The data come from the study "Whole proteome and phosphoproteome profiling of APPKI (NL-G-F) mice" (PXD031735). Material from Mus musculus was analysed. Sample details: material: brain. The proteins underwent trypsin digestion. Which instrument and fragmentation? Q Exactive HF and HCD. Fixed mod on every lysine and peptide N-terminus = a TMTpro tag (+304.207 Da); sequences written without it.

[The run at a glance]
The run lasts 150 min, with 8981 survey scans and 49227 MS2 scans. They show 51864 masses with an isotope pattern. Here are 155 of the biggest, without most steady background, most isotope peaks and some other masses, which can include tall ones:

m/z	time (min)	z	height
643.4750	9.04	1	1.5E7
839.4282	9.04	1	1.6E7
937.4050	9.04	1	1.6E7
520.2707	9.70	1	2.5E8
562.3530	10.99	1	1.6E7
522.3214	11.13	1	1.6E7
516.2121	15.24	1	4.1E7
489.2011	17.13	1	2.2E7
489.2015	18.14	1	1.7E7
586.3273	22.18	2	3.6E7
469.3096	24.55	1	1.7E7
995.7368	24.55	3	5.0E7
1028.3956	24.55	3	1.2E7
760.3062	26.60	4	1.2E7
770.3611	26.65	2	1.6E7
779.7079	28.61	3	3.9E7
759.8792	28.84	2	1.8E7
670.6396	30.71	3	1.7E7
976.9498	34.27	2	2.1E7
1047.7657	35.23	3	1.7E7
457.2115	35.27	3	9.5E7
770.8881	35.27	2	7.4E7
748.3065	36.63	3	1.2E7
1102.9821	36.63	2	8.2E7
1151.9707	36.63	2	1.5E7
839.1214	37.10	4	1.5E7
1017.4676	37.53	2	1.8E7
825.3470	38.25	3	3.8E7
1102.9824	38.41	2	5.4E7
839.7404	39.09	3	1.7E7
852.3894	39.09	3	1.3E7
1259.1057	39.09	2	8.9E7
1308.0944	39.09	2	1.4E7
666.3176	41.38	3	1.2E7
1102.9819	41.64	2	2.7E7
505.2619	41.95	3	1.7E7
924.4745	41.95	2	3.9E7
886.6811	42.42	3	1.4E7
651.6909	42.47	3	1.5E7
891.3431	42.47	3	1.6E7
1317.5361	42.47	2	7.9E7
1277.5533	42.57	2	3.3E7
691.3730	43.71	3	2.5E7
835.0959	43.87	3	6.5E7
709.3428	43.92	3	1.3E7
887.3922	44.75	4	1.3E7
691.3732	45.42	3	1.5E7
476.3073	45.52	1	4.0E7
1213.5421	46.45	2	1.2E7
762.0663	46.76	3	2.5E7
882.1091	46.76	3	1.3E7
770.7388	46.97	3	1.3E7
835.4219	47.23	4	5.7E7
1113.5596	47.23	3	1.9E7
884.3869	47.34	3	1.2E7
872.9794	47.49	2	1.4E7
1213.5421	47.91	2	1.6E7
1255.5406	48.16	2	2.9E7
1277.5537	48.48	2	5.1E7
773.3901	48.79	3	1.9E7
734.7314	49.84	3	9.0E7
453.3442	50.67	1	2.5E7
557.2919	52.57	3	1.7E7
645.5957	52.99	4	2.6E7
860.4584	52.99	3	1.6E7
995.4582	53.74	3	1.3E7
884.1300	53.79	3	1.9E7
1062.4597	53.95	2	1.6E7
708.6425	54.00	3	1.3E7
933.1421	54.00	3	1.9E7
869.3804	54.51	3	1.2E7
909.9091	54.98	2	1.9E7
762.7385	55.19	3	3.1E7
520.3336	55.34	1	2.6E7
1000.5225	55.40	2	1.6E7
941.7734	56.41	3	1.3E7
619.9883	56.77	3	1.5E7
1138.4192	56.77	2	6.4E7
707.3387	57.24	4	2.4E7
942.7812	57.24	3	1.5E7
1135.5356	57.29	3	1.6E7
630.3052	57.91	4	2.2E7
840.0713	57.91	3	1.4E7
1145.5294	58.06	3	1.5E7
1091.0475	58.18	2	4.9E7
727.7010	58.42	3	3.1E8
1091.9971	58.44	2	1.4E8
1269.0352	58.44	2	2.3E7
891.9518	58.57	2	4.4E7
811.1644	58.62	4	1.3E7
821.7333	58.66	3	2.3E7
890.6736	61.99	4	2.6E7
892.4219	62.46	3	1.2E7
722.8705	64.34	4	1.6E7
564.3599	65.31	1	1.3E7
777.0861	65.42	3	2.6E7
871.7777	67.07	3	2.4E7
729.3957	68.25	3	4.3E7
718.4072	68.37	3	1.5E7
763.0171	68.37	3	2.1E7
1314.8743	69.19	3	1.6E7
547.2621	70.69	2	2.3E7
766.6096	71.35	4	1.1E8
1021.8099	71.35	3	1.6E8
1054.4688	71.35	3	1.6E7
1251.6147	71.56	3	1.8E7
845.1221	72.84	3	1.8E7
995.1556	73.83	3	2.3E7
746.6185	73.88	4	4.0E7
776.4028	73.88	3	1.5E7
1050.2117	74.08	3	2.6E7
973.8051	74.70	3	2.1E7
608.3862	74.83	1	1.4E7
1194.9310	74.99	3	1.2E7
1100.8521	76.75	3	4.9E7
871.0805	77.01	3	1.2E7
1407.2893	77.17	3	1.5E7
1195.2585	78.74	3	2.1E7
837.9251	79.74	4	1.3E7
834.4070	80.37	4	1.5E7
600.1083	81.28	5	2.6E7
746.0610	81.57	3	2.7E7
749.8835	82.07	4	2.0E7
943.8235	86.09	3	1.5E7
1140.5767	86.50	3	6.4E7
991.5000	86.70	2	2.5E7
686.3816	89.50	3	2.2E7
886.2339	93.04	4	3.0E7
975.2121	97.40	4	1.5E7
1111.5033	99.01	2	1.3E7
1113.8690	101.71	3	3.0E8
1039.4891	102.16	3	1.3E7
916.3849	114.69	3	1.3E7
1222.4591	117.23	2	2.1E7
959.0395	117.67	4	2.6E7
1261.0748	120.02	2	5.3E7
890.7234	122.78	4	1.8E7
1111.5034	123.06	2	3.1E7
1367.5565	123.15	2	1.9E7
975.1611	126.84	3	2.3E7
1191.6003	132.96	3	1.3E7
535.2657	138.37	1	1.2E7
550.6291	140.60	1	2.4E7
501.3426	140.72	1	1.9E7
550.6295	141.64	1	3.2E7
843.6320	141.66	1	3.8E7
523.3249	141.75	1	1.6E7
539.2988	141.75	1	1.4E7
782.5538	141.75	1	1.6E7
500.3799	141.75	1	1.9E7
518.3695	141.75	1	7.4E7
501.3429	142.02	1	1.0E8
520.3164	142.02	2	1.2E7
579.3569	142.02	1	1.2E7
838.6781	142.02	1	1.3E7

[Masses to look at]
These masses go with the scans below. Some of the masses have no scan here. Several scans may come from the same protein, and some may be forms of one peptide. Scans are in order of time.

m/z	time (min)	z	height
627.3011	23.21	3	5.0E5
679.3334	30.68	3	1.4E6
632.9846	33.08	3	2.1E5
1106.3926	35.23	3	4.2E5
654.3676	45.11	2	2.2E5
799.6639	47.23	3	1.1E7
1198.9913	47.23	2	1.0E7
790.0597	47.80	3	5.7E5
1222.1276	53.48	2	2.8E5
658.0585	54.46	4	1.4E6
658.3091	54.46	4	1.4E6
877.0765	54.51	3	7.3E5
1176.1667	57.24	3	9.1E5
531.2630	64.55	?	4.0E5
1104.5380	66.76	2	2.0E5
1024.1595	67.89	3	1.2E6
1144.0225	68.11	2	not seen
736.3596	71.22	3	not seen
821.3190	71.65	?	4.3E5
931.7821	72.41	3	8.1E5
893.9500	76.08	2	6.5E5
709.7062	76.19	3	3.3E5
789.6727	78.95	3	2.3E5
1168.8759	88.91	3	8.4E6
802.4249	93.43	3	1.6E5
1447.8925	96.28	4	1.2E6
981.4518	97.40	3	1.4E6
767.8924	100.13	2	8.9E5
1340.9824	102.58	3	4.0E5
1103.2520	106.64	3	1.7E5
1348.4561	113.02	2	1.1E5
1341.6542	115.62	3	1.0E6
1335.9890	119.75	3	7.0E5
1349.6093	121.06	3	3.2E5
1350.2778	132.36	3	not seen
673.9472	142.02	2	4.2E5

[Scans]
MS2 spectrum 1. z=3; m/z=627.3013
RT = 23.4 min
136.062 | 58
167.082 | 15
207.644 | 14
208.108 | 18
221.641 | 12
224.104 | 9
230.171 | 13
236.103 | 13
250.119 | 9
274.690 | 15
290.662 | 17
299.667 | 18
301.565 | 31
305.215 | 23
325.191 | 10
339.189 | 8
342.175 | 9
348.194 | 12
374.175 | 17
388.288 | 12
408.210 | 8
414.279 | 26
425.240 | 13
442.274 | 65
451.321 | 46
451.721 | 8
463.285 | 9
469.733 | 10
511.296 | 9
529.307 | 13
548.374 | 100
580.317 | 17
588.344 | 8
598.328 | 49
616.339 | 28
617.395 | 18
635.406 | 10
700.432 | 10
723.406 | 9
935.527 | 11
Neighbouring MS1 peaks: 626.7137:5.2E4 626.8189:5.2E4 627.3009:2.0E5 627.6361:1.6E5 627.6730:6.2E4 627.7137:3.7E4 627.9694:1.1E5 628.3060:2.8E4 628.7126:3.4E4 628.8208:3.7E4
Marked peaks:
| m/z | ion |
|---|---|
| 451.321 | y1 |
| 548.374 | y2 |
| 274.690 | y2++ |
| 635.406 | y3 |
| 442.274 | b1 |
| 221.641 | b1++ |
| 529.307 | b2 |
| 617.395 | y3-H2O |
| 511.296 | b2-H2O |
| 598.328 | b3-H3PO4 |
| 299.667 | b3-H3PO4++ |
| 348.194 | b4-H3PO4++ |
| 414.279 | a1 |
| 305.215 | intact tag |
Rank 1: HSS[+79.9663]PSS[+79.9663]PTSPK - low or HSS[+79.9663]PS[+79.9663]SPTSPK - very low or HSS[+79.9663]PSSPTS[+79.9663]PK - very low or HSS[+79.9663]PSSPT[+79.9663]SPK - very low

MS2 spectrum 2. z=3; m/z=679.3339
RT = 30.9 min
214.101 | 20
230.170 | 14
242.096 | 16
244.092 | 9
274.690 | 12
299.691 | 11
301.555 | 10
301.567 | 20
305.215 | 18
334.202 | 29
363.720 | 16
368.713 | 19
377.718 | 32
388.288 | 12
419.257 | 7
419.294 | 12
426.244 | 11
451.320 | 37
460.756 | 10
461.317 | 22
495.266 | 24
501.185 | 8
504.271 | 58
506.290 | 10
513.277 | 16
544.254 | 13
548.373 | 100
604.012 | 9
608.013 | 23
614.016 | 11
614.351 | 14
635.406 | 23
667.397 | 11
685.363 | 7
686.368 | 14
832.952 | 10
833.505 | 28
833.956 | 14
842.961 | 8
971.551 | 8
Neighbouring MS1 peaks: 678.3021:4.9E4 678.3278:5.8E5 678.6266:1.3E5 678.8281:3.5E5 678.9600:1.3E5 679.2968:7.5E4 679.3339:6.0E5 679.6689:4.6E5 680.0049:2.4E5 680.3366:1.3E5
Marked peaks:
| m/z | ion |
|---|---|
| 451.320 | y1 |
| 548.373 | y2 |
| 274.690 | y2++ |
| 635.406 | y3 |
| 833.505 | y5 |
| 461.317 | b1 |
| 299.691 | b2++ |
| 667.397 | b3-H3PO4 |
| 334.202 | b3-H3PO4++ |
| 377.718 | b4-H3PO4++ |
| 426.244 | b5-H3PO4++ |
| 305.215 | intact tag |
Rank 1: RHS[+79.9663]SPSS[+79.9663]PTSPK - medium or RHS[+79.9663]SPS[+79.9663]SPTSPK - very low or RHS[+79.9663]SPSSPT[+79.9663]SPK - very low or RHSS[+79.9663]PSS[+79.9663]PTSPK - very low

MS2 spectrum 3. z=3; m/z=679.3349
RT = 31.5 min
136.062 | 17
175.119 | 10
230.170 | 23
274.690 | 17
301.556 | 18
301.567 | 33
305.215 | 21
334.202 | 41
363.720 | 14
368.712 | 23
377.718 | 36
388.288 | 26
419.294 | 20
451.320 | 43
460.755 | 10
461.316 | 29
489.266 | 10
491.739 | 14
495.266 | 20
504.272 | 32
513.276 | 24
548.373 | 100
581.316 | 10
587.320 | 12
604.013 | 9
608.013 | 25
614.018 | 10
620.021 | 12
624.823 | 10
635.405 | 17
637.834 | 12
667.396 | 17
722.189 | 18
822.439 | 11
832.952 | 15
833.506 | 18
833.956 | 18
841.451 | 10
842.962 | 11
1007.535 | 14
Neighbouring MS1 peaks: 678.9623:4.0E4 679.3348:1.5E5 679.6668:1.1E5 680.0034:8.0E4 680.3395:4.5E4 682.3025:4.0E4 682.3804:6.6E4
Marked peaks:
| m/z | ion |
|---|---|
| 451.320 | y1 |
| 548.373 | y2 |
| 274.690 | y2++ |
| 635.405 | y3 |
| 833.506 | y5 |
| 461.316 | b1 |
| 587.320 | y9-H3PO4++ |
| 667.396 | b3-H3PO4 |
| 334.202 | b3-H3PO4++ |
| 377.718 | b4-H3PO4++ |
| 305.215 | intact tag |
Rank 1: RHS[+79.9663]SPSS[+79.9663]PTSPK - medium or RHS[+79.9663]SPS[+79.9663]SPTSPK - very low or RHS[+79.9663]SPSSPT[+79.9663]SPK - very low

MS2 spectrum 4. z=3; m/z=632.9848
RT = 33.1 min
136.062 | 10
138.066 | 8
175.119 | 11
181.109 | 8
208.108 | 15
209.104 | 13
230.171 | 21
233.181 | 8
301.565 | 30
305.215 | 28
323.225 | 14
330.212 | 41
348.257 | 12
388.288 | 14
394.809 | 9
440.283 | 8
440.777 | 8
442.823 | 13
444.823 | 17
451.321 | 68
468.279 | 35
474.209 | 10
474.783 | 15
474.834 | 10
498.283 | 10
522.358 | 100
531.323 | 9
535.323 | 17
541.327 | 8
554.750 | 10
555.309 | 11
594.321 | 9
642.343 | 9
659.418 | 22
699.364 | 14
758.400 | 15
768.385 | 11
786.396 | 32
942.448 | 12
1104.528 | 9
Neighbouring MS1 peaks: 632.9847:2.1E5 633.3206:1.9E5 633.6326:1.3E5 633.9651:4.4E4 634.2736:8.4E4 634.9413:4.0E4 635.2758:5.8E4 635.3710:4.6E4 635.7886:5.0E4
Marked peaks:
| m/z | ion |
|---|---|
| 451.321 | y1 |
| 522.358 | y2 |
| 659.418 | y3 |
| 330.212 | y3++ |
| 468.279 | b1 |
| 555.309 | b2 |
| 642.343 | b3 |
| 699.364 | b4 |
| 786.396 | b5 |
| 768.385 | b5-H2O |
| 942.448 | b7-H3PO4 |
| 440.283 | a1 |
| 758.400 | a5 |
| 181.109 | int. HA-CO |
| 209.104 | int. HA |
| 305.215 | intact tag |
Rank 1: YSSGSSS[+79.9663]PTHAK - medium or YSSGSS[+79.9663]SPTHAK - very low or YSSGSSSPT[+79.9663]HAK - very low

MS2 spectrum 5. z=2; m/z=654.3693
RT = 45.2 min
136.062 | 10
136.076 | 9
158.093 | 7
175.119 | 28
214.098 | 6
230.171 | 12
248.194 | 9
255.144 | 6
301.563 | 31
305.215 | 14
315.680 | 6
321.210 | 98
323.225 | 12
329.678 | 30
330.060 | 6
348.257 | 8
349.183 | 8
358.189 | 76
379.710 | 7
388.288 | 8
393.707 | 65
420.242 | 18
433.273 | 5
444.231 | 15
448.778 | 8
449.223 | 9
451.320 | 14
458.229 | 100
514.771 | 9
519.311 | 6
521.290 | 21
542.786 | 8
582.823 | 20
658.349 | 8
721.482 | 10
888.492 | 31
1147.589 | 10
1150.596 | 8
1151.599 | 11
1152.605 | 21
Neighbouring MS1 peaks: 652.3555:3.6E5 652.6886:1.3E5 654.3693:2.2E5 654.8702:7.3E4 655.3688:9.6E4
Marked peaks:
| m/z | ion |
|---|---|
| 175.119 | y1 |
| 888.492 | y10 |
| 420.242 | b1 |
| 519.311 | b2 |
| 158.093 | y1-NH3 |
| 305.215 | intact tag |
Rank 1: DVLGSAASGAR - low

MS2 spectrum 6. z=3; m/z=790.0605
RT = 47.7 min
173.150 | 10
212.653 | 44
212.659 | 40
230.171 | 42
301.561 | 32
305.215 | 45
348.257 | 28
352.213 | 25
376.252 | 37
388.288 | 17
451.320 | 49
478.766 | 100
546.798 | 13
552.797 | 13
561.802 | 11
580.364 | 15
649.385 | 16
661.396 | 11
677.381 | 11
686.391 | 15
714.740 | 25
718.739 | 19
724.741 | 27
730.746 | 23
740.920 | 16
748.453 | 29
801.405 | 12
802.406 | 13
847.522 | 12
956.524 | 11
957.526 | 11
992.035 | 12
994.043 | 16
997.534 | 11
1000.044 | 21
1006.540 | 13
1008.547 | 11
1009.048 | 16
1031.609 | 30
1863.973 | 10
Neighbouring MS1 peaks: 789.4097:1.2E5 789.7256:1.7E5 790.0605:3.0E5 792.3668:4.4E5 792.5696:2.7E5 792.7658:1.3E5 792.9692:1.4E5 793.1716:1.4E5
Marked peaks:
| m/z | ion |
|---|---|
| 451.320 | y1 |
| 580.364 | y2 |
| 376.252 | b1 |
| 352.213 | b5++ |
| 649.385 | y3-H3PO4 |
| 748.453 | y4-H3PO4 |
| 847.522 | y5-H3PO4 |
| 1031.609 | y7-H3PO4 |
| 686.391 | b5-NH3 |
| 956.524 | b8-H3PO4 |
| 478.766 | b8-H3PO4++ |
| 802.406 | b14-NH3++ |
| 348.257 | a1 |
| 305.215 | intact tag |
| 957.526 | b8-H3PO4 isotope |
Rank 1: AGGGRPSS[+79.9663]PSPSVVS[+79.9663]EK isolated at M+1 - fairly high or AGGGRPS[+79.9663]SPSPSVVS[+79.9663]EK isolated at M+1 - very low

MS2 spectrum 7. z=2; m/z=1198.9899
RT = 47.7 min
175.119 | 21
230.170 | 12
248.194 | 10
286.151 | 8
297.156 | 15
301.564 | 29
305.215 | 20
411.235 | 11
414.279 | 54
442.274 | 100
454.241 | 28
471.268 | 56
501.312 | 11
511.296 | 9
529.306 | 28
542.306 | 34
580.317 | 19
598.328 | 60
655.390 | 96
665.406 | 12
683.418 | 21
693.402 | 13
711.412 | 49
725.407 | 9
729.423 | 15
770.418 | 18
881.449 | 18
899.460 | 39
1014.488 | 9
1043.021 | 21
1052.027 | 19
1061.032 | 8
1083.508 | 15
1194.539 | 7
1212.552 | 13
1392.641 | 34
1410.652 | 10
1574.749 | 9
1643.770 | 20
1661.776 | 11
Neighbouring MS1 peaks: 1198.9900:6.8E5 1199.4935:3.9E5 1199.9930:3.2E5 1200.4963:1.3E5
Marked peaks:
| m/z | ion |
|---|---|
| 175.119 | y1 |
| 471.268 | y4 |
| 542.306 | y5 |
| 655.390 | y6 |
| 770.418 | y7 |
| 899.460 | y8 |
| 1014.488 | y9 |
| 442.274 | b1 |
| 529.306 | b2 |
| 286.151 | y2-NH3 |
| 454.241 | y4-NH3 |
| 881.449 | y8-H2O |
| 1083.508 | y10-H3PO4 |
| 1212.552 | y11-H3PO4 |
| 511.296 | b2-H2O |
| 598.328 | b3-H3PO4 |
| 711.412 | b4-H3PO4 |
| 414.279 | a1 |
| 501.312 | a2 |
| 297.156 | int. PAQ |
| 305.215 | intact tag |
Rank 1: HSS[+79.9663]LPT[+79.9663]ES[+79.9663]DEDIAPAQR - fairly high

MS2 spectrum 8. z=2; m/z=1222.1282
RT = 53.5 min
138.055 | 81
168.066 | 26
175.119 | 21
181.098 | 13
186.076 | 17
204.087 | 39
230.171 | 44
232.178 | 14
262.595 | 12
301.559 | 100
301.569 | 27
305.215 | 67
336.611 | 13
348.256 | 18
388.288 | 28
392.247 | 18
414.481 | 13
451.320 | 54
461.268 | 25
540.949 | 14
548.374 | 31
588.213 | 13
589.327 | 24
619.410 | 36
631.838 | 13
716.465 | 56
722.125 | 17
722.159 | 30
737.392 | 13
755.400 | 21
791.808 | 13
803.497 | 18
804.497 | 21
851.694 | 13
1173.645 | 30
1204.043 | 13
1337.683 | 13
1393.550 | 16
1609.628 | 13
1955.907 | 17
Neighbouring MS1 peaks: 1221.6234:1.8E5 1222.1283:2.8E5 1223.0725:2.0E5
Marked peaks:
| m/z | ion |
|---|---|
| 451.320 | y1 |
| 619.410 | y3 |
| 716.465 | y4 |
| 803.497 | y5 |
| 1173.645 | y9 |
| 392.247 | b1 |
| 461.268 | b2-H3PO4 |
| 589.327 | b3-H3PO4 |
| 305.215 | intact tag |
| 804.497 | y5 isotope |
Rank 1: SS[+79.9663]QPSPTTVPASDSPPAK isolated at M+1 - low or SSQPS[+79.9663]PTTVPASDSPPAK isolated at M+1 - very low

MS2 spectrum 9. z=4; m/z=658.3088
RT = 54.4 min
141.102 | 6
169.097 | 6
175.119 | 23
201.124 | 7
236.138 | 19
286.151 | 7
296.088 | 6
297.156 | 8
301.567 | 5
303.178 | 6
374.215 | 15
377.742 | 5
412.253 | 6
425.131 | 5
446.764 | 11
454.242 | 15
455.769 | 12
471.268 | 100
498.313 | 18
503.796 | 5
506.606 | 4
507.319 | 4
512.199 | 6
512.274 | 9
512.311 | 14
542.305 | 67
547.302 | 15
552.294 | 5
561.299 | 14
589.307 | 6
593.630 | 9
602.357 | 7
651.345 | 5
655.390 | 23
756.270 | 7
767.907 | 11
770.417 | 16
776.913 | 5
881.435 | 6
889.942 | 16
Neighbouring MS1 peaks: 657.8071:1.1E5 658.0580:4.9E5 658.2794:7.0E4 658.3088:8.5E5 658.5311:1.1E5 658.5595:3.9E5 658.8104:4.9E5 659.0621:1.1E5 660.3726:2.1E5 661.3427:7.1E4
Marked peaks:
| m/z | ion |
|---|---|
| 175.119 | y1 |
| 303.178 | y2 |
| 374.215 | y3 |
| 471.268 | y4 |
| 236.138 | y4++ |
| 542.305 | y5 |
| 655.390 | y6 |
| 770.417 | y7 |
| 377.742 | b3++ |
| 561.299 | b6++ |
| 286.151 | y2-NH3 |
| 454.242 | y4-NH3 |
| 412.253 | b4-H3PO4++ |
| 455.769 | b5-H3PO4++ |
| 512.311 | b6-H3PO4++ |
| 552.294 | b6-H2O++ |
| 651.345 | b8-H3PO4++ |
| 141.102 | int. AP-CO |
| 169.097 | int. AP |
| 201.124 | int. SL |
| 297.156 | int. PAQ |
Rank 1: RRHS[+79.9663]SLPT[+79.9663]ESDEDIAPAQR isolated at M+1 - medium or RRHS[+79.9663]SLPTES[+79.9663]DEDIAPAQR isolated at M+1 - very low or RRHSS[+79.9663]LPT[+79.9663]ESDEDIAPAQR isolated at M+1 - very low

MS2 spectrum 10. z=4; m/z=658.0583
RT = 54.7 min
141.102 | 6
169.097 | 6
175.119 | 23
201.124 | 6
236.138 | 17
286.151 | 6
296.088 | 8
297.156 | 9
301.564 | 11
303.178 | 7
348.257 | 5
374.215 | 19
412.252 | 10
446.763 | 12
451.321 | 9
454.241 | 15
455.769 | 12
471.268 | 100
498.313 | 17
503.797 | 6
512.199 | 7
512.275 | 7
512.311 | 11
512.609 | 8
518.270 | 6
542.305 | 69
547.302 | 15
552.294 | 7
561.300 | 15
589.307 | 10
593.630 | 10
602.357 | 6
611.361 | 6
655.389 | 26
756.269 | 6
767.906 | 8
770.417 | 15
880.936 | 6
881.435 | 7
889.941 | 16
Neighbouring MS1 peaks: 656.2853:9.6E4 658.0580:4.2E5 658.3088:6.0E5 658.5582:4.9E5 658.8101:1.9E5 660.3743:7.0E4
Against scan 7, the neutral mass is about 232.24 Da heavier. Shared peaks include that scan's y1, y4, y5, y6 and y7.
Marked peaks:
| m/z | ion |
|---|---|
| 175.119 | y1 |
| 303.178 | y2 |
| 374.215 | y3 |
| 471.268 | y4 |
| 236.138 | y4++ |
| 542.305 | y5 |
| 655.389 | y6 |
| 770.417 | y7 |
| 561.300 | b6++ |
| 286.151 | y2-NH3 |
| 454.241 | y4-NH3 |
| 412.252 | b4-H3PO4++ |
| 455.769 | b5-H3PO4++ |
| 512.311 | b6-H3PO4++ |
| 552.294 | b6-H2O++ |
| 611.361 | b8-H3PO4++ |
| 141.102 | int. AP-CO |
| 169.097 | int. AP |
| 201.124 | int. SL |
| 297.156 | int. PAQ |
Rank 1: RRHS[+79.9663]SLPTES[+79.9663]DEDIAPAQR - fairly high or RRHS[+79.9663]SLPT[+79.9663]ESDEDIAPAQR - very low

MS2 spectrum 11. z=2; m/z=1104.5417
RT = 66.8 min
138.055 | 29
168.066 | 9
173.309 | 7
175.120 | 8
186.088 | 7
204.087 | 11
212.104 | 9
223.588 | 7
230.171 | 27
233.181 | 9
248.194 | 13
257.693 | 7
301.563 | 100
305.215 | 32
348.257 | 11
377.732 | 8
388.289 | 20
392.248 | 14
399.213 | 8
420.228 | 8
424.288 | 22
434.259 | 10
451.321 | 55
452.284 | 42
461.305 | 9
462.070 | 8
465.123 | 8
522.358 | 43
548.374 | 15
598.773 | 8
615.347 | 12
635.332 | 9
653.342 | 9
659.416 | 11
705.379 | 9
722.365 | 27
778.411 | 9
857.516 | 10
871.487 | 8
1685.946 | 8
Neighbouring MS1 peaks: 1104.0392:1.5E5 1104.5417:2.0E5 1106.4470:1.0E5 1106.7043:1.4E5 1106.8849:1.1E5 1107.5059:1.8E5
Marked peaks:
| m/z | ion |
|---|---|
| 451.321 | y1 |
| 522.358 | y2 |
| 659.416 | y3 |
| 857.516 | y5 |
| 452.284 | b1 |
| 615.347 | b2 |
| 778.411 | b3 |
| 424.288 | a1 |
| 305.215 | intact tag |
Rank 1: FYYSSGSSS[+79.9663]PTHAK isolated at M+1 - very low or FYYS[+79.9663]SGSSSPTHAK isolated at M+1 - very low or FYYSS[+79.9663]GSSSPTHAK isolated at M+1 - very low or FYYSSGSS[+79.9663]SPTHAK isolated at M+1 - very low

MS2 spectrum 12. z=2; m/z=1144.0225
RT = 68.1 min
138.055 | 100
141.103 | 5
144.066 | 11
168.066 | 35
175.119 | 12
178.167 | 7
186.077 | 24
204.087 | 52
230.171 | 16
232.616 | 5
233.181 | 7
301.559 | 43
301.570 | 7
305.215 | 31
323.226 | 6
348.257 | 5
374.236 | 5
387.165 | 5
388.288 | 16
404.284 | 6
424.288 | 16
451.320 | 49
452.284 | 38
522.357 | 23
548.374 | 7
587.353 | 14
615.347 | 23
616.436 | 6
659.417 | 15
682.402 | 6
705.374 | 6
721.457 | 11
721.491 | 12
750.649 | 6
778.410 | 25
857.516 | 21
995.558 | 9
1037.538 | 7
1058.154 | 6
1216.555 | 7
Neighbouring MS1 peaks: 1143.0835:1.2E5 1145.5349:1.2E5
Marked peaks:
| m/z | ion |
|---|---|
| 451.320 | y1 |
| 522.357 | y2 |
| 659.417 | y3 |
| 857.516 | y5 |
| 452.284 | b1 |
| 615.347 | b2 |
| 778.410 | b3 |
| 424.288 | a1 |
| 587.353 | a2 |
| 305.215 | intact tag |
Rank 1: FYYS[+79.9663]SGSSS[+79.9663]PTHAK - very low or FYYSS[+79.9663]GSSS[+79.9663]PTHAK - very low or FYYSSGSS[+79.9663]S[+79.9663]PTHAK - very low or FYYSSGS[+79.9663]SS[+79.9663]PTHAK - very low

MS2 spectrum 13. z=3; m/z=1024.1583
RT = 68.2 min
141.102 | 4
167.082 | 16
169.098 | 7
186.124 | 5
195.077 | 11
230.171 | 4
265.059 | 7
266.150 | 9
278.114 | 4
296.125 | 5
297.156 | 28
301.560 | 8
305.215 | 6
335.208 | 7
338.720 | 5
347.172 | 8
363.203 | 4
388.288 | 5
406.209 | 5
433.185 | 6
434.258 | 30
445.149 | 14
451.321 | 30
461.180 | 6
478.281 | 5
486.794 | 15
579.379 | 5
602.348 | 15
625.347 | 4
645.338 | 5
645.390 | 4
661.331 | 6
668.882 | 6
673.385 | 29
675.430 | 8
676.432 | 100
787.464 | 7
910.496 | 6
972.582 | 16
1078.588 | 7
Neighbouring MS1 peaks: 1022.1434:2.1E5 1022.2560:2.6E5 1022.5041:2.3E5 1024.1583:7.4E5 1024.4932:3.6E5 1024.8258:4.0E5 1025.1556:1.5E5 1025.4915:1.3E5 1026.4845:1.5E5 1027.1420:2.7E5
Marked peaks:
| m/z | ion |
|---|---|
| 451.321 | y1 |
| 579.379 | y2 |
| 676.432 | y3 |
| 338.720 | y3++ |
| 972.582 | y6 |
| 486.794 | y6++ |
| 434.258 | b1 |
| 602.348 | b3 |
| 673.385 | b4 |
| 787.464 | y4-NH3 |
| 478.281 | y6-NH3++ |
| 668.882 | y10-H3PO4++ |
| 910.496 | b7-H3PO4 |
| 1078.588 | b9-H3PO4 |
| 645.390 | a4 |
| 141.102 | int. PA-CO |
| 169.098 | int. PA |
| 265.059 | int. S[+79.9663]P |
| 266.150 | int. PAP |
| 297.156 | int. PAQ |
| 461.180 | int. PS[+79.9663]PV |
| 305.215 | intact tag |
Rank 1: EPAAPAS[+79.9663]PAPS[+79.9663]PVPS[+79.9663]PTPAQPQK - low or EPAAPAS[+79.9663]PAPS[+79.9663]PVPSPT[+79.9663]PAQPQK - very low

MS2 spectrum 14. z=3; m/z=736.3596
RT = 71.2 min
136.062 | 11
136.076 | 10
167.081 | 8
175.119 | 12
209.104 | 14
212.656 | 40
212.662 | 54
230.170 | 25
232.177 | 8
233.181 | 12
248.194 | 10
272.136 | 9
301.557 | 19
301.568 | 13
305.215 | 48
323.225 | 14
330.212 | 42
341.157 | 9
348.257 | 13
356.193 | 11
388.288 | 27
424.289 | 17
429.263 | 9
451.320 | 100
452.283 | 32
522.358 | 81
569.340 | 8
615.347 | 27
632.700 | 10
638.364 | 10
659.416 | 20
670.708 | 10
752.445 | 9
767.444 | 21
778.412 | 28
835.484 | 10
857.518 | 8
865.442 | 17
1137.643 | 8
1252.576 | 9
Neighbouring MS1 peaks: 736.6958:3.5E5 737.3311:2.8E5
Marked peaks:
| m/z | ion |
|---|---|
| 451.320 | y1 |
| 522.358 | y2 |
| 659.416 | y3 |
| 330.212 | y3++ |
| 857.518 | y5 |
| 429.263 | y5++ |
| 452.283 | b1 |
| 615.347 | b2 |
| 778.412 | b3 |
| 865.442 | b4 |
| 1252.576 | b9-H3PO4 |
| 424.289 | a1 |
| 209.104 | int. HA |
| 136.076 | immonium Y |
| 305.215 | intact tag |
Rank 1: FYYSSGSSS[+79.9663]PTHAK - low or FYYSSGS[+79.9663]SSPTHAK - very low or FYYSS[+79.9663]GSSSPTHAK - very low or FYYSSGSS[+79.9663]SPTHAK - very low

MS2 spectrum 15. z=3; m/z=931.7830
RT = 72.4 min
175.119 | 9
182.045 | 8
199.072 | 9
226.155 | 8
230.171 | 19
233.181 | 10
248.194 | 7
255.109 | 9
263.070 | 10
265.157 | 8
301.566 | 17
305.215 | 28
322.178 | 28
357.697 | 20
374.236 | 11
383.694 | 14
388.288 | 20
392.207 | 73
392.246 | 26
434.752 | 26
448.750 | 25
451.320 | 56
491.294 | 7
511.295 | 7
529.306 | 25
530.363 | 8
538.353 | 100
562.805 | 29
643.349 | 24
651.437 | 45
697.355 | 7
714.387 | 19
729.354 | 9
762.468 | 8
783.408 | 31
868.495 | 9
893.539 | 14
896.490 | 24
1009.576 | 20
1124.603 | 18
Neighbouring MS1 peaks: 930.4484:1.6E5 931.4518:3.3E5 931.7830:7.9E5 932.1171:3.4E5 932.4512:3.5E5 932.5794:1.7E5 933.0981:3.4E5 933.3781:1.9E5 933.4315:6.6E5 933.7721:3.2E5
Marked peaks:
| m/z | ion |
|---|---|
| 451.320 | y1 |
| 538.353 | y2 |
| 651.437 | y3 |
| 893.539 | y5 |
| 392.246 | b1 |
| 529.306 | b2 |
| 265.157 | b2++ |
| 643.349 | b3 |
| 322.178 | b3++ |
| 714.387 | b4 |
| 357.697 | b4++ |
| 762.468 | y4-NH3 |
| 511.295 | b2-H2O |
| 697.355 | b4-NH3 |
| 783.408 | b5-H3PO4 |
| 392.207 | b5-H3PO4++ |
| 896.490 | b6-H3PO4 |
| 448.750 | b6-H3PO4++ |
| 1009.576 | b7-H3PO4 |
| 1124.603 | b8-H3PO4 |
| 562.805 | b8-H3PO4++ |
| 729.354 | b11-H3PO4++ |
| 263.070 | int. DM[+15.9949] |
| 305.215 | intact tag |
Rank 1: SHNAS[+79.9663]IIDM[+15.9949]GEESENQLSK - high

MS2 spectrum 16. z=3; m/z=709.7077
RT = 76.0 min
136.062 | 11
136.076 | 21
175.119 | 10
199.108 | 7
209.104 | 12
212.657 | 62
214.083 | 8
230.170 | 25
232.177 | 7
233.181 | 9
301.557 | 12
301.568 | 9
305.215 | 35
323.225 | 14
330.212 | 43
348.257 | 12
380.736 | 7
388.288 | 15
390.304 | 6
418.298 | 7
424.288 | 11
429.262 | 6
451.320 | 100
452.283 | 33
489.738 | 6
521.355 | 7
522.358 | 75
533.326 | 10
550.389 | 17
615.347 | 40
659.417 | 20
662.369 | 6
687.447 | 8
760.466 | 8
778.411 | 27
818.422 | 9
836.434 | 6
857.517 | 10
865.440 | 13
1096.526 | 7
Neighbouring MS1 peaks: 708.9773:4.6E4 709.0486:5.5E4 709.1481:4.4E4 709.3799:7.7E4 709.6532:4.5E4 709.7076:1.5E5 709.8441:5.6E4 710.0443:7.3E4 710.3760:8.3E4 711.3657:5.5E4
Marked peaks:
| m/z | ion |
|---|---|
| 451.320 | y1 |
| 522.358 | y2 |
| 659.417 | y3 |
| 330.212 | y3++ |
| 760.466 | y4 |
| 380.736 | y4++ |
| 857.517 | y5 |
| 429.262 | y5++ |
| 452.283 | b1 |
| 615.347 | b2 |
| 778.411 | b3 |
| 865.440 | b4 |
| 1096.526 | b7 |
| 424.288 | a1 |
| 199.108 | int. PT |
| 209.104 | int. HA |
| 136.076 | immonium Y |
| 305.215 | intact tag |
Rank 1: FYYSSGSSSPTHAK - high

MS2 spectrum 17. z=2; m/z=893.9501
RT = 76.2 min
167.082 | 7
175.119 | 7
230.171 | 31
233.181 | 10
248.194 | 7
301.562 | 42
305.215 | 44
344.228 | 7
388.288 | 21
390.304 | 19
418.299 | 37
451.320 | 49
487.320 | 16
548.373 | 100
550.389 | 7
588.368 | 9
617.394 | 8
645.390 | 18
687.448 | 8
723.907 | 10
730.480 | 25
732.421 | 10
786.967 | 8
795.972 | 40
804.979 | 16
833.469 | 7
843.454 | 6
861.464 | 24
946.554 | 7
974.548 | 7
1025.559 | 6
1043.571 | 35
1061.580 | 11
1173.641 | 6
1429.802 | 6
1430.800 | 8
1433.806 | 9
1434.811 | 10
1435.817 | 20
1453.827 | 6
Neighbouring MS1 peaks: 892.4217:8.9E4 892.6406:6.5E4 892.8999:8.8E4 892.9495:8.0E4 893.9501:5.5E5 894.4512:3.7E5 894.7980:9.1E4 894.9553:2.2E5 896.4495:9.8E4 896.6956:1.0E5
Marked peaks:
| m/z | ion |
|---|---|
| 451.320 | y1 |
| 548.373 | y2 |
| 418.299 | b1 |
| 617.394 | y3-H3PO4 |
| 730.480 | y4-H3PO4 |
| 946.554 | y6-H3PO4 |
| 487.320 | b2-H3PO4 |
| 588.368 | b3-H3PO4 |
| 645.390 | b4-H3PO4 |
| 732.421 | b5-H3PO4 |
| 861.464 | b6-H3PO4 |
| 974.548 | b7-H3PO4 |
| 390.304 | a1 |
| 305.215 | intact tag |
Rank 1: LS[+79.9663]TGSELS[+79.9663]PK - medium or LST[+79.9663]GSELS[+79.9663]PK - very low

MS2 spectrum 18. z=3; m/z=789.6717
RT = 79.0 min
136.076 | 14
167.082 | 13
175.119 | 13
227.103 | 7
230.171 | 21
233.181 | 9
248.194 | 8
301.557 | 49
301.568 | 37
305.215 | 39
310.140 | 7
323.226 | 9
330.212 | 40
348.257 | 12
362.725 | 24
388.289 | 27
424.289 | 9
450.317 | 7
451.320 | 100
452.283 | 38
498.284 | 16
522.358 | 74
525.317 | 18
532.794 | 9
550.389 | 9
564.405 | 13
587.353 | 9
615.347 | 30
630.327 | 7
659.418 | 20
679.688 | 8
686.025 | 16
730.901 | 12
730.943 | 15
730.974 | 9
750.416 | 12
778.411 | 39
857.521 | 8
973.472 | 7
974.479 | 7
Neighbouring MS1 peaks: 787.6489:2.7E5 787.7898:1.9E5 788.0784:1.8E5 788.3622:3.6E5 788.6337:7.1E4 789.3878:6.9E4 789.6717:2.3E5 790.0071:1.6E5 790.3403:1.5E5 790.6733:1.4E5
Marked peaks:
| m/z | ion |
|---|---|
| 451.320 | y1 |
| 522.358 | y2 |
| 659.418 | y3 |
| 330.212 | y3++ |
| 857.521 | y5 |
| 452.283 | b1 |
| 615.347 | b2 |
| 778.411 | b3 |
| 424.289 | a1 |
| 587.353 | a2 |
| 750.416 | a3 |
| 136.076 | immonium Y |
| 305.215 | intact tag |
Rank 1: FYYSS[+79.9663]GSS[+79.9663]S[+79.9663]PTHAK - very low or FYYSS[+79.9663]GS[+79.9663]SS[+79.9663]PTHAK - very low or FYYS[+79.9663]S[+79.9663]GSSS[+79.9663]PTHAK - very low or FYYSSGS[+79.9663]S[+79.9663]S[+79.9663]PTHAK - very low

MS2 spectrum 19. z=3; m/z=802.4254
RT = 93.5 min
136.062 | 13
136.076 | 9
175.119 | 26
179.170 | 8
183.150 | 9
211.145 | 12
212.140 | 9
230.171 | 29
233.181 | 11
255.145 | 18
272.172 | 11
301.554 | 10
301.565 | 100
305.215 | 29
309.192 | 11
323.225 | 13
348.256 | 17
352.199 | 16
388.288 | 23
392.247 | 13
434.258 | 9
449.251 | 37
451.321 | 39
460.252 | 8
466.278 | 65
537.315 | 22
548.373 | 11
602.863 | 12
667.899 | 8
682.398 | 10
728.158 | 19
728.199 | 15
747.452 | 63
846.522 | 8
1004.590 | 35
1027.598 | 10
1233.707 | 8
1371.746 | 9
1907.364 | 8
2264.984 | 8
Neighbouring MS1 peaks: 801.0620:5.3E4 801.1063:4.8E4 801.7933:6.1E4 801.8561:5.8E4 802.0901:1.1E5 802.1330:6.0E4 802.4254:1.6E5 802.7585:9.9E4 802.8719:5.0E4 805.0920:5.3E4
Marked peaks:
| m/z | ion |
|---|---|
| 175.119 | y1 |
| 272.172 | y2 |
| 466.278 | y4 |
| 537.315 | y5 |
| 747.452 | y7 |
| 846.522 | y8 |
| 1004.590 | y10 |
| 255.145 | y2-NH3 |
| 352.199 | y3-NH3 |
| 449.251 | y4-NH3 |
| 305.215 | intact tag |
Rank 1: KTS[+79.9663]S[+79.9663]LDSAVPIAPPPR isolated at M+1 - low or KT[+79.9663]S[+79.9663]SLDSAVPIAPPPR isolated at M+1 - very low or KT[+79.9663]SS[+79.9663]LDSAVPIAPPPR isolated at M+1 - very low

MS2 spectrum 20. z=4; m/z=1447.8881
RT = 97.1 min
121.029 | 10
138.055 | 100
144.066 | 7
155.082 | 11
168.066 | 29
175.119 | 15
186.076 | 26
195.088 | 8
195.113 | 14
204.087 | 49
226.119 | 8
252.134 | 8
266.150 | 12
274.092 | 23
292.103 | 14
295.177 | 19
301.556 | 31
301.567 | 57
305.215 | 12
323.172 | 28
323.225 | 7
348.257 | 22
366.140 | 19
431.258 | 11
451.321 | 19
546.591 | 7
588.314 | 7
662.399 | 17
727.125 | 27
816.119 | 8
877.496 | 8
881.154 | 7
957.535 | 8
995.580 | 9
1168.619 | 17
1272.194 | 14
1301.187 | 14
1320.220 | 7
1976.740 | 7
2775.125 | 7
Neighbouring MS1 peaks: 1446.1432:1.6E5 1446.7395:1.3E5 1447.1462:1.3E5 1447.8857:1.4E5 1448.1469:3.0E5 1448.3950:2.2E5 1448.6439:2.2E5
Marked peaks: none
Rank 1: unknown

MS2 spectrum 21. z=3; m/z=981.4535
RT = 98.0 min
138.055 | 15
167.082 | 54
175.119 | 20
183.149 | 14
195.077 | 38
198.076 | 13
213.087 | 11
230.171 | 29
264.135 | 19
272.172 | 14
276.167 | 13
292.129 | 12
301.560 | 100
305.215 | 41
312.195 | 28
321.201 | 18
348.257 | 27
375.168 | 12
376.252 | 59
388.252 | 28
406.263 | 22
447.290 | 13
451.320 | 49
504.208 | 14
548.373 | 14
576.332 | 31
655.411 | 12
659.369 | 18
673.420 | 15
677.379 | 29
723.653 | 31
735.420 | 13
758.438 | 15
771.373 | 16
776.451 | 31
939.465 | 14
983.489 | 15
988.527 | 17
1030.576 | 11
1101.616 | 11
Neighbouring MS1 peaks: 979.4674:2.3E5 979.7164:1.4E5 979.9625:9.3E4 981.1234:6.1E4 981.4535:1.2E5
Marked peaks:
| m/z | ion |
|---|---|
| 175.119 | y1 |
| 276.167 | y2 |
| 376.252 | b1 |
| 447.290 | b2 |
| 576.332 | b3 |
| 677.379 | b4 |
| 776.451 | b5 |
| 988.527 | b7 |
| 1101.616 | b8 |
| 983.489 | y10-H3PO4 |
| 659.369 | b4-H2O |
| 758.438 | b5-H2O |
| 348.257 | a1 |
| 305.215 | intact tag |
Rank 1: AAETVPDLPS[+79.9663]PPTEAPAPASNTS[+79.9663]TR isolated at M+1 - very low or AAETVPDLPS[+79.9663]PPTEAPAPAS[+79.9663]NTSTR isolated at M+1 - very low or AAETVPDLPS[+79.9663]PPTEAPAPASNT[+79.9663]STR isolated at M+1 - very low or AAETVPDLPSPPT[+79.9663]EAPAPASNTS[+79.9663]TR isolated at M+1 - very low

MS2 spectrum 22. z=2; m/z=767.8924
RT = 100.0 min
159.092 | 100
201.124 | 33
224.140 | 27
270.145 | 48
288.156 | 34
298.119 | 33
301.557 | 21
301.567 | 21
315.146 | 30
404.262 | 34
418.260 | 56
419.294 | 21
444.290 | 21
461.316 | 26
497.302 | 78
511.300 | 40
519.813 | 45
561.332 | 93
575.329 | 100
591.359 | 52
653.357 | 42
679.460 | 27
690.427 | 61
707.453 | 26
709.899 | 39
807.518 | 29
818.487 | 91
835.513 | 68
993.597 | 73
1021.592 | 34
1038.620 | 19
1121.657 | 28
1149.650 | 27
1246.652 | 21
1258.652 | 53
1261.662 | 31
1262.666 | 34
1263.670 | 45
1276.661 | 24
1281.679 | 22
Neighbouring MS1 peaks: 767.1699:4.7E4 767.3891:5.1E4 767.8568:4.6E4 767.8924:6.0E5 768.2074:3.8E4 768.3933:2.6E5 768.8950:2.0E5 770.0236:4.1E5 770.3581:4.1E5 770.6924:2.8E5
Marked peaks:
| m/z | ion |
|---|---|
| 461.316 | b1 |
| 707.453 | b3 |
| 835.513 | b4 |
| 418.260 | b4++ |
| 1021.592 | b5 |
| 511.300 | b5++ |
| 1149.650 | b6 |
| 575.329 | b6++ |
| 201.124 | y2-H3PO4 |
| 288.156 | y3-H3PO4 |
| 591.359 | b2-NH3 |
| 690.427 | b3-NH3 |
| 818.487 | b4-NH3 |
| 653.357 | b8-H3PO4++ |
| 679.460 | a3 |
| 807.518 | a4 |
| 993.597 | a5 |
| 1121.657 | a6 |
| 315.146 | int. QW |
| 159.092 | immonium W |
Rank 1: RFVQWQSS[+79.9663]I - medium or RFVQWQS[+79.9663]SI - very low

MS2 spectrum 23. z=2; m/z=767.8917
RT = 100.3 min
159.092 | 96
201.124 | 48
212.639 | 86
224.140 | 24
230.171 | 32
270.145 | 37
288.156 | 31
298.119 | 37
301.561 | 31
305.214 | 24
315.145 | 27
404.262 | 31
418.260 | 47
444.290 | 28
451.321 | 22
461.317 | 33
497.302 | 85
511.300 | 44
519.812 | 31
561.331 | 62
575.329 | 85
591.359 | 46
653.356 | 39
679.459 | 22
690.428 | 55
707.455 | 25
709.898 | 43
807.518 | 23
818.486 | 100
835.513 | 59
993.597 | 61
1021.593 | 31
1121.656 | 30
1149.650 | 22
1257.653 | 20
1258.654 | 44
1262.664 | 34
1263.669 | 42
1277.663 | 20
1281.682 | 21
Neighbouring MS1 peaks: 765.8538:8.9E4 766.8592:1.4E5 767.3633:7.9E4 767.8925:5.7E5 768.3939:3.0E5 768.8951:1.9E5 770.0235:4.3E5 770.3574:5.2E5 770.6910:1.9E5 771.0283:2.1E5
Marked peaks:
| m/z | ion |
|---|---|
| 461.317 | b1 |
| 707.455 | b3 |
| 835.513 | b4 |
| 418.260 | b4++ |
| 1021.593 | b5 |
| 511.300 | b5++ |
| 1149.650 | b6 |
| 575.329 | b6++ |
| 201.124 | y2-H3PO4 |
| 288.156 | y3-H3PO4 |
| 591.359 | b2-NH3 |
| 690.428 | b3-NH3 |
| 818.486 | b4-NH3 |
| 653.356 | b8-H3PO4++ |
| 679.459 | a3 |
| 807.518 | a4 |
| 993.597 | a5 |
| 1121.656 | a6 |
| 315.145 | int. QW |
| 159.092 | immonium W |
| 305.214 | intact tag |
Rank 1: RFVQWQSS[+79.9663]I - fairly high or RFVQWQS[+79.9663]SI - very low

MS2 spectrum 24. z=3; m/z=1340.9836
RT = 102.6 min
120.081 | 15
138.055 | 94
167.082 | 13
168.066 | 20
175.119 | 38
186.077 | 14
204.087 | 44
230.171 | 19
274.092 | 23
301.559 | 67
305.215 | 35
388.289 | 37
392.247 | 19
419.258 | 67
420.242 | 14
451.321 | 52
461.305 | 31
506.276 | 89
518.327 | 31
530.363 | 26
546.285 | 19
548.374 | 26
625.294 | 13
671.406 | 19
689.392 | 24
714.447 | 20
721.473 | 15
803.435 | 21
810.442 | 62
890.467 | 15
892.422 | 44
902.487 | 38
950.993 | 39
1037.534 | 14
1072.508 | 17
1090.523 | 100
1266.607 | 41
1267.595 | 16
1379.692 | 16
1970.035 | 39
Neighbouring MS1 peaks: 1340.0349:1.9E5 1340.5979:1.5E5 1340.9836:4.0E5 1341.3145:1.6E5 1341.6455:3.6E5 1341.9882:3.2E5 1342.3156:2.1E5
Marked peaks:
| m/z | ion |
|---|---|
| 175.119 | y1 |
| 506.276 | y4 |
| 892.422 | y8 |
| 1090.523 | y10 |
| 810.442 | y12++ |
| 902.487 | y14++ |
| 419.258 | b1 |
| 518.327 | b2 |
| 689.392 | b4 |
| 803.435 | b5 |
| 890.467 | b6 |
| 1037.534 | b7 |
| 1266.607 | b9 |
| 1379.692 | b10 |
| 1072.508 | y10-H2O |
| 1970.035 | y16-H3PO4 |
| 530.363 | int. PK |
| 714.447 | int. PSPK |
| 120.081 | immonium F |
| 305.215 | intact tag |
Rank 1: NVGNNSFNDIM[+15.9949]EANLPS[+79.9663]PSPKPTPSSDMTVR - fairly high or NVGNNSFNDIM[+15.9949]EANLPSPS[+79.9663]PKPTPSSDMTVR - very low

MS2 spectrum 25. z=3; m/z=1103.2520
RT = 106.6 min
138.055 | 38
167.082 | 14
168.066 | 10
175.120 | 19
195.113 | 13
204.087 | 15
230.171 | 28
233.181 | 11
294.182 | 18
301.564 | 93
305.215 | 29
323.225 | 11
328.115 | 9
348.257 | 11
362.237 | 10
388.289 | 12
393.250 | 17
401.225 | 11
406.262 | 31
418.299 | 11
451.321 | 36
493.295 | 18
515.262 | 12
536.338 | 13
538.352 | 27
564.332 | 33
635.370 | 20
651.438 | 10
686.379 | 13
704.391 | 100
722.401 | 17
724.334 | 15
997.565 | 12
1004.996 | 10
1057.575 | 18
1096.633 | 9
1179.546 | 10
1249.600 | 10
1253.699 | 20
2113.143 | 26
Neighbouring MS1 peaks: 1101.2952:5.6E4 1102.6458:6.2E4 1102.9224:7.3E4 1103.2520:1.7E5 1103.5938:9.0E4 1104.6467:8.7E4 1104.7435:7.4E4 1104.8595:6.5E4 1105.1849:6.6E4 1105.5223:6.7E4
Marked peaks:
| m/z | ion |
|---|---|
| 451.321 | y1 |
| 538.352 | y2 |
| 651.438 | y3 |
| 2113.143 | y16 |
| 406.262 | b1 |
| 493.295 | b2 |
| 564.332 | b3 |
| 635.370 | b4 |
| 704.391 | b5-H3PO4 |
| 997.565 | b8-H3PO4 |
| 1096.633 | b9-H3PO4 |
| 536.338 | a3 |
| 294.182 | int. PPV |
| 393.250 | int. PPVV |
| 305.215 | intact tag |
Rank 1: TSAAS[+79.9663]PPVVPSAEQPRPIVEEELSK isolated at M+1 - fairly high

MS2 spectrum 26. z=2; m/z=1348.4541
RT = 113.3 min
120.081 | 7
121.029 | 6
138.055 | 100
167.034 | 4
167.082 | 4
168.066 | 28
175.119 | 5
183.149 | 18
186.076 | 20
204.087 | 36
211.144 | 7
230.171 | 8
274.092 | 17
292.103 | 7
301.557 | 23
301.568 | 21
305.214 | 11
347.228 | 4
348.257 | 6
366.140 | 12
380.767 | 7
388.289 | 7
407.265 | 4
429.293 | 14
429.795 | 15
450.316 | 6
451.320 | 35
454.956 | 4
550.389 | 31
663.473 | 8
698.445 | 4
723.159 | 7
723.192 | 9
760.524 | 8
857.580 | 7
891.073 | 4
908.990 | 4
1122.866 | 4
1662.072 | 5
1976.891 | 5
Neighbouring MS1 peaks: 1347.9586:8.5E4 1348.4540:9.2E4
Marked peaks: none
Rank 1: no peptide assigned

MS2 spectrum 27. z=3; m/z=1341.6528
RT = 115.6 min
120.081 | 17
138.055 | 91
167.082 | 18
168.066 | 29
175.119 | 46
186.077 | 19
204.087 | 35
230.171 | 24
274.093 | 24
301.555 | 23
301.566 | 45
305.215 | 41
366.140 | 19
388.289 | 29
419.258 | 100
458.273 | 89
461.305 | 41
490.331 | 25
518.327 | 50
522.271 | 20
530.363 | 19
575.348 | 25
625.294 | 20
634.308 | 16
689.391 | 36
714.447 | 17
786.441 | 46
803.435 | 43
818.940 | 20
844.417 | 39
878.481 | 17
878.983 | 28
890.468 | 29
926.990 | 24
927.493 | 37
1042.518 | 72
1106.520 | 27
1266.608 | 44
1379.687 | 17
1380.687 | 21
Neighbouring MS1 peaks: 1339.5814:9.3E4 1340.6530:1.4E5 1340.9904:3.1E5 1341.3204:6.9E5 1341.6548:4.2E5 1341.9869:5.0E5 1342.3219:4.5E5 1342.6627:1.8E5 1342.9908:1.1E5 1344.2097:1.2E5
Marked peaks:
| m/z | ion |
|---|---|
| 175.119 | y1 |
| 522.271 | y4 |
| 1106.520 | y10 |
| 1042.518 | y16++ |
| 419.258 | b1 |
| 518.327 | b2 |
| 575.348 | b3 |
| 689.391 | b4 |
| 803.435 | b5 |
| 890.468 | b6 |
| 1266.608 | b9 |
| 1379.687 | b10 |
| 458.273 | y4-CH4SO |
| 844.417 | y8-CH4SO |
| 490.331 | a2 |
| 120.081 | immonium F |
| 305.215 | intact tag |
| 1380.687 | b10 isotope |
Rank 1: NVGNNSFNDIMEANLPSPS[+79.9663]PKPTPSSDM[+15.9949]TVR isolated at M+2 - low or NVGNNSFNDIMEANLPS[+79.9663]PSPKPTPSSDM[+15.9949]TVR isolated at M+2 - very low

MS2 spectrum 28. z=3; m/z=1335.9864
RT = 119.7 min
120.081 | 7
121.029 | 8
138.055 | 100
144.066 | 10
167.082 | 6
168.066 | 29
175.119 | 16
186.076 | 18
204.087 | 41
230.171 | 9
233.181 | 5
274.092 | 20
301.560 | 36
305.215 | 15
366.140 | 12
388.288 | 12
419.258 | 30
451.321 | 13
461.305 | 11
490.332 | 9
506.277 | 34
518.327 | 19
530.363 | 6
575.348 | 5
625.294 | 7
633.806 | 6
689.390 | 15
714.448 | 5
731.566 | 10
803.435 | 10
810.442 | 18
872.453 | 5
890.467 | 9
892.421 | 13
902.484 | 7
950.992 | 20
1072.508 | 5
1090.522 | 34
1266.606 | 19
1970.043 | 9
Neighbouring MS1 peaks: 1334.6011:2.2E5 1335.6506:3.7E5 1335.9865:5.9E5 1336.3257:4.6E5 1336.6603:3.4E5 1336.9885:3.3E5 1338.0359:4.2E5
Marked peaks:
| m/z | ion |
|---|---|
| 175.119 | y1 |
| 506.277 | y4 |
| 892.421 | y8 |
| 1090.522 | y10 |
| 810.442 | y12++ |
| 902.484 | y14++ |
| 419.258 | b1 |
| 518.327 | b2 |
| 575.348 | b3 |
| 689.390 | b4 |
| 803.435 | b5 |
| 890.467 | b6 |
| 1266.606 | b9 |
| 1072.508 | y10-H2O |
| 1970.043 | y16-H3PO4 |
| 872.453 | b6-H2O |
| 490.332 | a2 |
| 714.448 | int. PSPK |
| 120.081 | immonium F |
| 305.215 | intact tag |
Rank 1: NVGNNSFNDIMEANLPS[+79.9663]PSPKPTPSSDMTVR isolated at M+1 - medium or NVGNNSFNDIMEANLPSPS[+79.9663]PKPTPSSDMTVR isolated at M+1 - very low

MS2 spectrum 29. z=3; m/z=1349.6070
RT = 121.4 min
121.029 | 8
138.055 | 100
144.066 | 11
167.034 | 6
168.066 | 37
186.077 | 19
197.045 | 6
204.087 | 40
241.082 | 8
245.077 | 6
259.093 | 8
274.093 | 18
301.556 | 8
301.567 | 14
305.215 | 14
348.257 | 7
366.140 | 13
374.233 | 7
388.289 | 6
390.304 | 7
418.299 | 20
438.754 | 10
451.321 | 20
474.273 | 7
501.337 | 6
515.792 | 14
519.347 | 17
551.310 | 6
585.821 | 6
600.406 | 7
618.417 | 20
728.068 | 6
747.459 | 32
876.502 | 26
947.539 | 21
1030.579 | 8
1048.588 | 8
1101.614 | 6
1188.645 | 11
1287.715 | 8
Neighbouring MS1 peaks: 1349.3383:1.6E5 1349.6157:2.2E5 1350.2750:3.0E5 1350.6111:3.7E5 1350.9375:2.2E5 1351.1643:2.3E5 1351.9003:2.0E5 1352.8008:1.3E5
Marked peaks:
| m/z | ion |
|---|---|
| 418.299 | b1 |
| 519.347 | b2 |
| 618.417 | b3 |
| 747.459 | b4 |
| 876.502 | b5 |
| 947.539 | b6 |
| 501.337 | b2-H2O |
| 600.406 | b3-H2O |
| 1030.579 | b7-H3PO4 |
| 1101.614 | b8-H3PO4 |
| 1188.645 | b9-H3PO4 |
| 1287.715 | b10-H3PO4 |
| 390.304 | a1 |
| 305.215 | intact tag |
Rank 1: LTVEEAT[+79.9663]ASVSEGGGLQGISM[+15.9949]KDSDEEDEEDD - very low or LTVEEATAS[+79.9663]VSEGGGLQGISM[+15.9949]KDSDEEDEEDD - very low or LTVEEATASVSEGGGLQGISM[+15.9949]KDS[+79.9663]DEEDEEDD - very low or LTVEEATASVSEGGGLQGIS[+79.9663]M[+15.9949]KDSDEEDEEDD - very low

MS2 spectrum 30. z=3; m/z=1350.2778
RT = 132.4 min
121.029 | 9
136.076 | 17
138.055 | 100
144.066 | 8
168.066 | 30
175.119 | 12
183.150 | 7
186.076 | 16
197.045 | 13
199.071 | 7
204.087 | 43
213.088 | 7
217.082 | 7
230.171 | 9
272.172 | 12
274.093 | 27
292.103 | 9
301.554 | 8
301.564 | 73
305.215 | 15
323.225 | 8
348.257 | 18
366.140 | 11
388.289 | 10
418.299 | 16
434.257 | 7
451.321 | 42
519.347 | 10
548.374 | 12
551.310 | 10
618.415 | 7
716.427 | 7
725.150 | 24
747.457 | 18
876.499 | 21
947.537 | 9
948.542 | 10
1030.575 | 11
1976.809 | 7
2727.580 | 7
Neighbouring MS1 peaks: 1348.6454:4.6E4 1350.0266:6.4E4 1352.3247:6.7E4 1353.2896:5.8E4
Marked peaks:
| m/z | ion |
|---|---|
| 1976.809 | y14 |
| 418.299 | b1 |
| 519.347 | b2 |
| 618.415 | b3 |
| 747.457 | b4 |
| 876.499 | b5 |
| 947.537 | b6 |
| 1030.575 | b7-H3PO4 |
| 305.215 | intact tag |
| 948.542 | b6 isotope |
Rank 1: LTVEEAT[+79.9663]ASVSEGGGLQGISM[+15.9949]KDSDEEDEEDD isolated at M+2 - medium or LTVEEATAS[+79.9663]VSEGGGLQGISM[+15.9949]KDSDEEDEEDD isolated at M+2 - very low or LTVEEATASVS[+79.9663]EGGGLQGISM[+15.9949]KDSDEEDEEDD isolated at M+2 - very low

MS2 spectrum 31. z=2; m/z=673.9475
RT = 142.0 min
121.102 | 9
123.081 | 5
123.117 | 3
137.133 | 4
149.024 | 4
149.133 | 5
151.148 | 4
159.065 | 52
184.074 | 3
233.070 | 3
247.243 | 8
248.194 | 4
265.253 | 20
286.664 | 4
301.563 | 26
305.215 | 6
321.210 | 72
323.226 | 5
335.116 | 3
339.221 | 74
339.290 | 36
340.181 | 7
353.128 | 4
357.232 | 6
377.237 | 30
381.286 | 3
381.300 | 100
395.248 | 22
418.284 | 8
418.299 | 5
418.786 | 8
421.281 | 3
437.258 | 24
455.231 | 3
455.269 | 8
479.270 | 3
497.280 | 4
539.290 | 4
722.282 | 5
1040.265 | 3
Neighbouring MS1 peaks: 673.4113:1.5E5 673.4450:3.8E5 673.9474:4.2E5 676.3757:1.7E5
Marked peaks: none
Rank 1: not identified

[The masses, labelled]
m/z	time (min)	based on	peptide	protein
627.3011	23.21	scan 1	HSS[+79.9663]PSS[+79.9663]PTSPK (site uncertain)	Cdk14
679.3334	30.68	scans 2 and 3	RHS[+79.9663]SPSS[+79.9663]PTSPK (site uncertain)	Cdk14
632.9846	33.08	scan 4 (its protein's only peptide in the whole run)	YSSGSSS[+79.9663]PTHAK (site uncertain)	Cldn11 (rests on one peptide)
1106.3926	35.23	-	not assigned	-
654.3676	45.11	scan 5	DVLGSAASGAR (uncertain)	Cadps, if the peptide is right
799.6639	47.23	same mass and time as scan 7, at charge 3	HSS[+79.9663]LPT[+79.9663]ES[+79.9663]DEDIAPAQR	Ap3d1
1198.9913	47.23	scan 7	HSS[+79.9663]LPT[+79.9663]ES[+79.9663]DEDIAPAQR	Ap3d1
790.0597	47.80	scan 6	AGGGRPSS[+79.9663]PSPSVVS[+79.9663]EK isolated at M+1 (site uncertain)	Cadps
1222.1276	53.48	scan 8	SS[+79.9663]QPSPTTVPASDSPPAK isolated at M+1 (only a guess)	Map7d1, if the peptide is right
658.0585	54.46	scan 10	RRHS[+79.9663]SLPTES[+79.9663]DEDIAPAQR (site uncertain)	Ap3d1
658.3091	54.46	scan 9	RRHS[+79.9663]SLPT[+79.9663]ESDEDIAPAQR isolated at M+1 (site uncertain)	Ap3d1
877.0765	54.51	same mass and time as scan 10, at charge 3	RRHS[+79.9663]SLPTES[+79.9663]DEDIAPAQR (site uncertain)	Ap3d1
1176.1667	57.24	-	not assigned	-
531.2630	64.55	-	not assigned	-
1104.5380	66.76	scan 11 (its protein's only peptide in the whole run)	FYYSSGSSS[+79.9663]PTHAK isolated at M+1 (only a guess)	Cldn11, if the peptide is right (rests on one peptide)
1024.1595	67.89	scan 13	EPAAPAS[+79.9663]PAPS[+79.9663]PVPS[+79.9663]PTPAQPQK (only a guess)	Map7d1, if the peptide is right
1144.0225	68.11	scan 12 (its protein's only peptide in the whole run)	FYYS[+79.9663]SGSSS[+79.9663]PTHAK (only a guess)	Cldn11, if the peptide is right (rests on one peptide)
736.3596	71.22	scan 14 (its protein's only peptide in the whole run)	FYYSSGSSS[+79.9663]PTHAK (site uncertain)	Cldn11 (rests on one peptide)
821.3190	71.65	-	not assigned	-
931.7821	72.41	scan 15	SHNAS[+79.9663]IIDM[+15.9949]GEESENQLSK	Cadps
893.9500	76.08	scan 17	LS[+79.9663]TGSELS[+79.9663]PK (site uncertain)	Map7d1
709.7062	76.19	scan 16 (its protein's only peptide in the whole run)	FYYSSGSSSPTHAK	Cldn11 (rests on one peptide)
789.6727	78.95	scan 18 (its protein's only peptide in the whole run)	FYYSS[+79.9663]GSS[+79.9663]S[+79.9663]PTHAK (only a guess)	Cldn11, if the peptide is right (rests on one peptide)
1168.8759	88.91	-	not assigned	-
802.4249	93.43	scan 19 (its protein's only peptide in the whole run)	KTS[+79.9663]S[+79.9663]LDSAVPIAPPPR isolated at M+1 (site uncertain)	Sh3rf1 (rests on one peptide)
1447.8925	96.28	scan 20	not assigned	-
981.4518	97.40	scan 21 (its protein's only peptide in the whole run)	AAETVPDLPS[+79.9663]PPTEAPAPASNTS[+79.9663]TR isolated at M+1 (only a guess)	Tom1l2, if the peptide is right (rests on one peptide)
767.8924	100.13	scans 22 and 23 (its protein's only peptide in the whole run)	RFVQWQSS[+79.9663]I (site uncertain)	Ttyh1 (rests on one peptide)
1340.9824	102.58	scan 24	NVGNNSFNDIM[+15.9949]EANLPS[+79.9663]PSPKPTPSSDMTVR (site uncertain)	Asap1
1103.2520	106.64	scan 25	TSAAS[+79.9663]PPVVPSAEQPRPIVEEELSK isolated at M+1	Ppp1r2
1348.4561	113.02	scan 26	not assigned	-
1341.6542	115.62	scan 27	NVGNNSFNDIMEANLPSPS[+79.9663]PKPTPSSDM[+15.9949]TVR isolated at M+2 (uncertain)	Asap1, if the peptide is right
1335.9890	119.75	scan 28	NVGNNSFNDIMEANLPS[+79.9663]PSPKPTPSSDMTVR isolated at M+1 (site uncertain)	Asap1
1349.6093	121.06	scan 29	LTVEEAT[+79.9663]ASVSEGGGLQGISM[+15.9949]KDSDEEDEEDD (site uncertain)	Cadps
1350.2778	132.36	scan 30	LTVEEAT[+79.9663]ASVSEGGGLQGISM[+15.9949]KDSDEEDEEDD isolated at M+2 (site uncertain)	Cadps
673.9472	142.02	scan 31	not assigned	-

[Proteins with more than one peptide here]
- Scans 1, 2 and 3: 2 peptides of Cyclin-dependent kinase 14 (Cdk14, O35495). These scans cover residues 117-128 of its 469 residues.
- Scans 4, 14 and 16: 2 peptides of Claudin-11 (Cldn11, Q60771). These scans cover residues 190-203 of its 207 residues. Scans 11, 12 and 18 may belong here too.
- Scans 6, 15, 29 and 30: 3 peptides of Calcium-dependent secretion activator 1 (Cadps, Q80TJ1). These scans cover residues 82-98, 371-389 and 1324-1355 of its 1355 residues. Scan 5 may belong here too.
- Scans 7, 9 and 10: 2 peptides of AP-3 complex subunit delta-1 (Ap3d1, O54774). These scans cover residues 751-769 of its 1199 residues.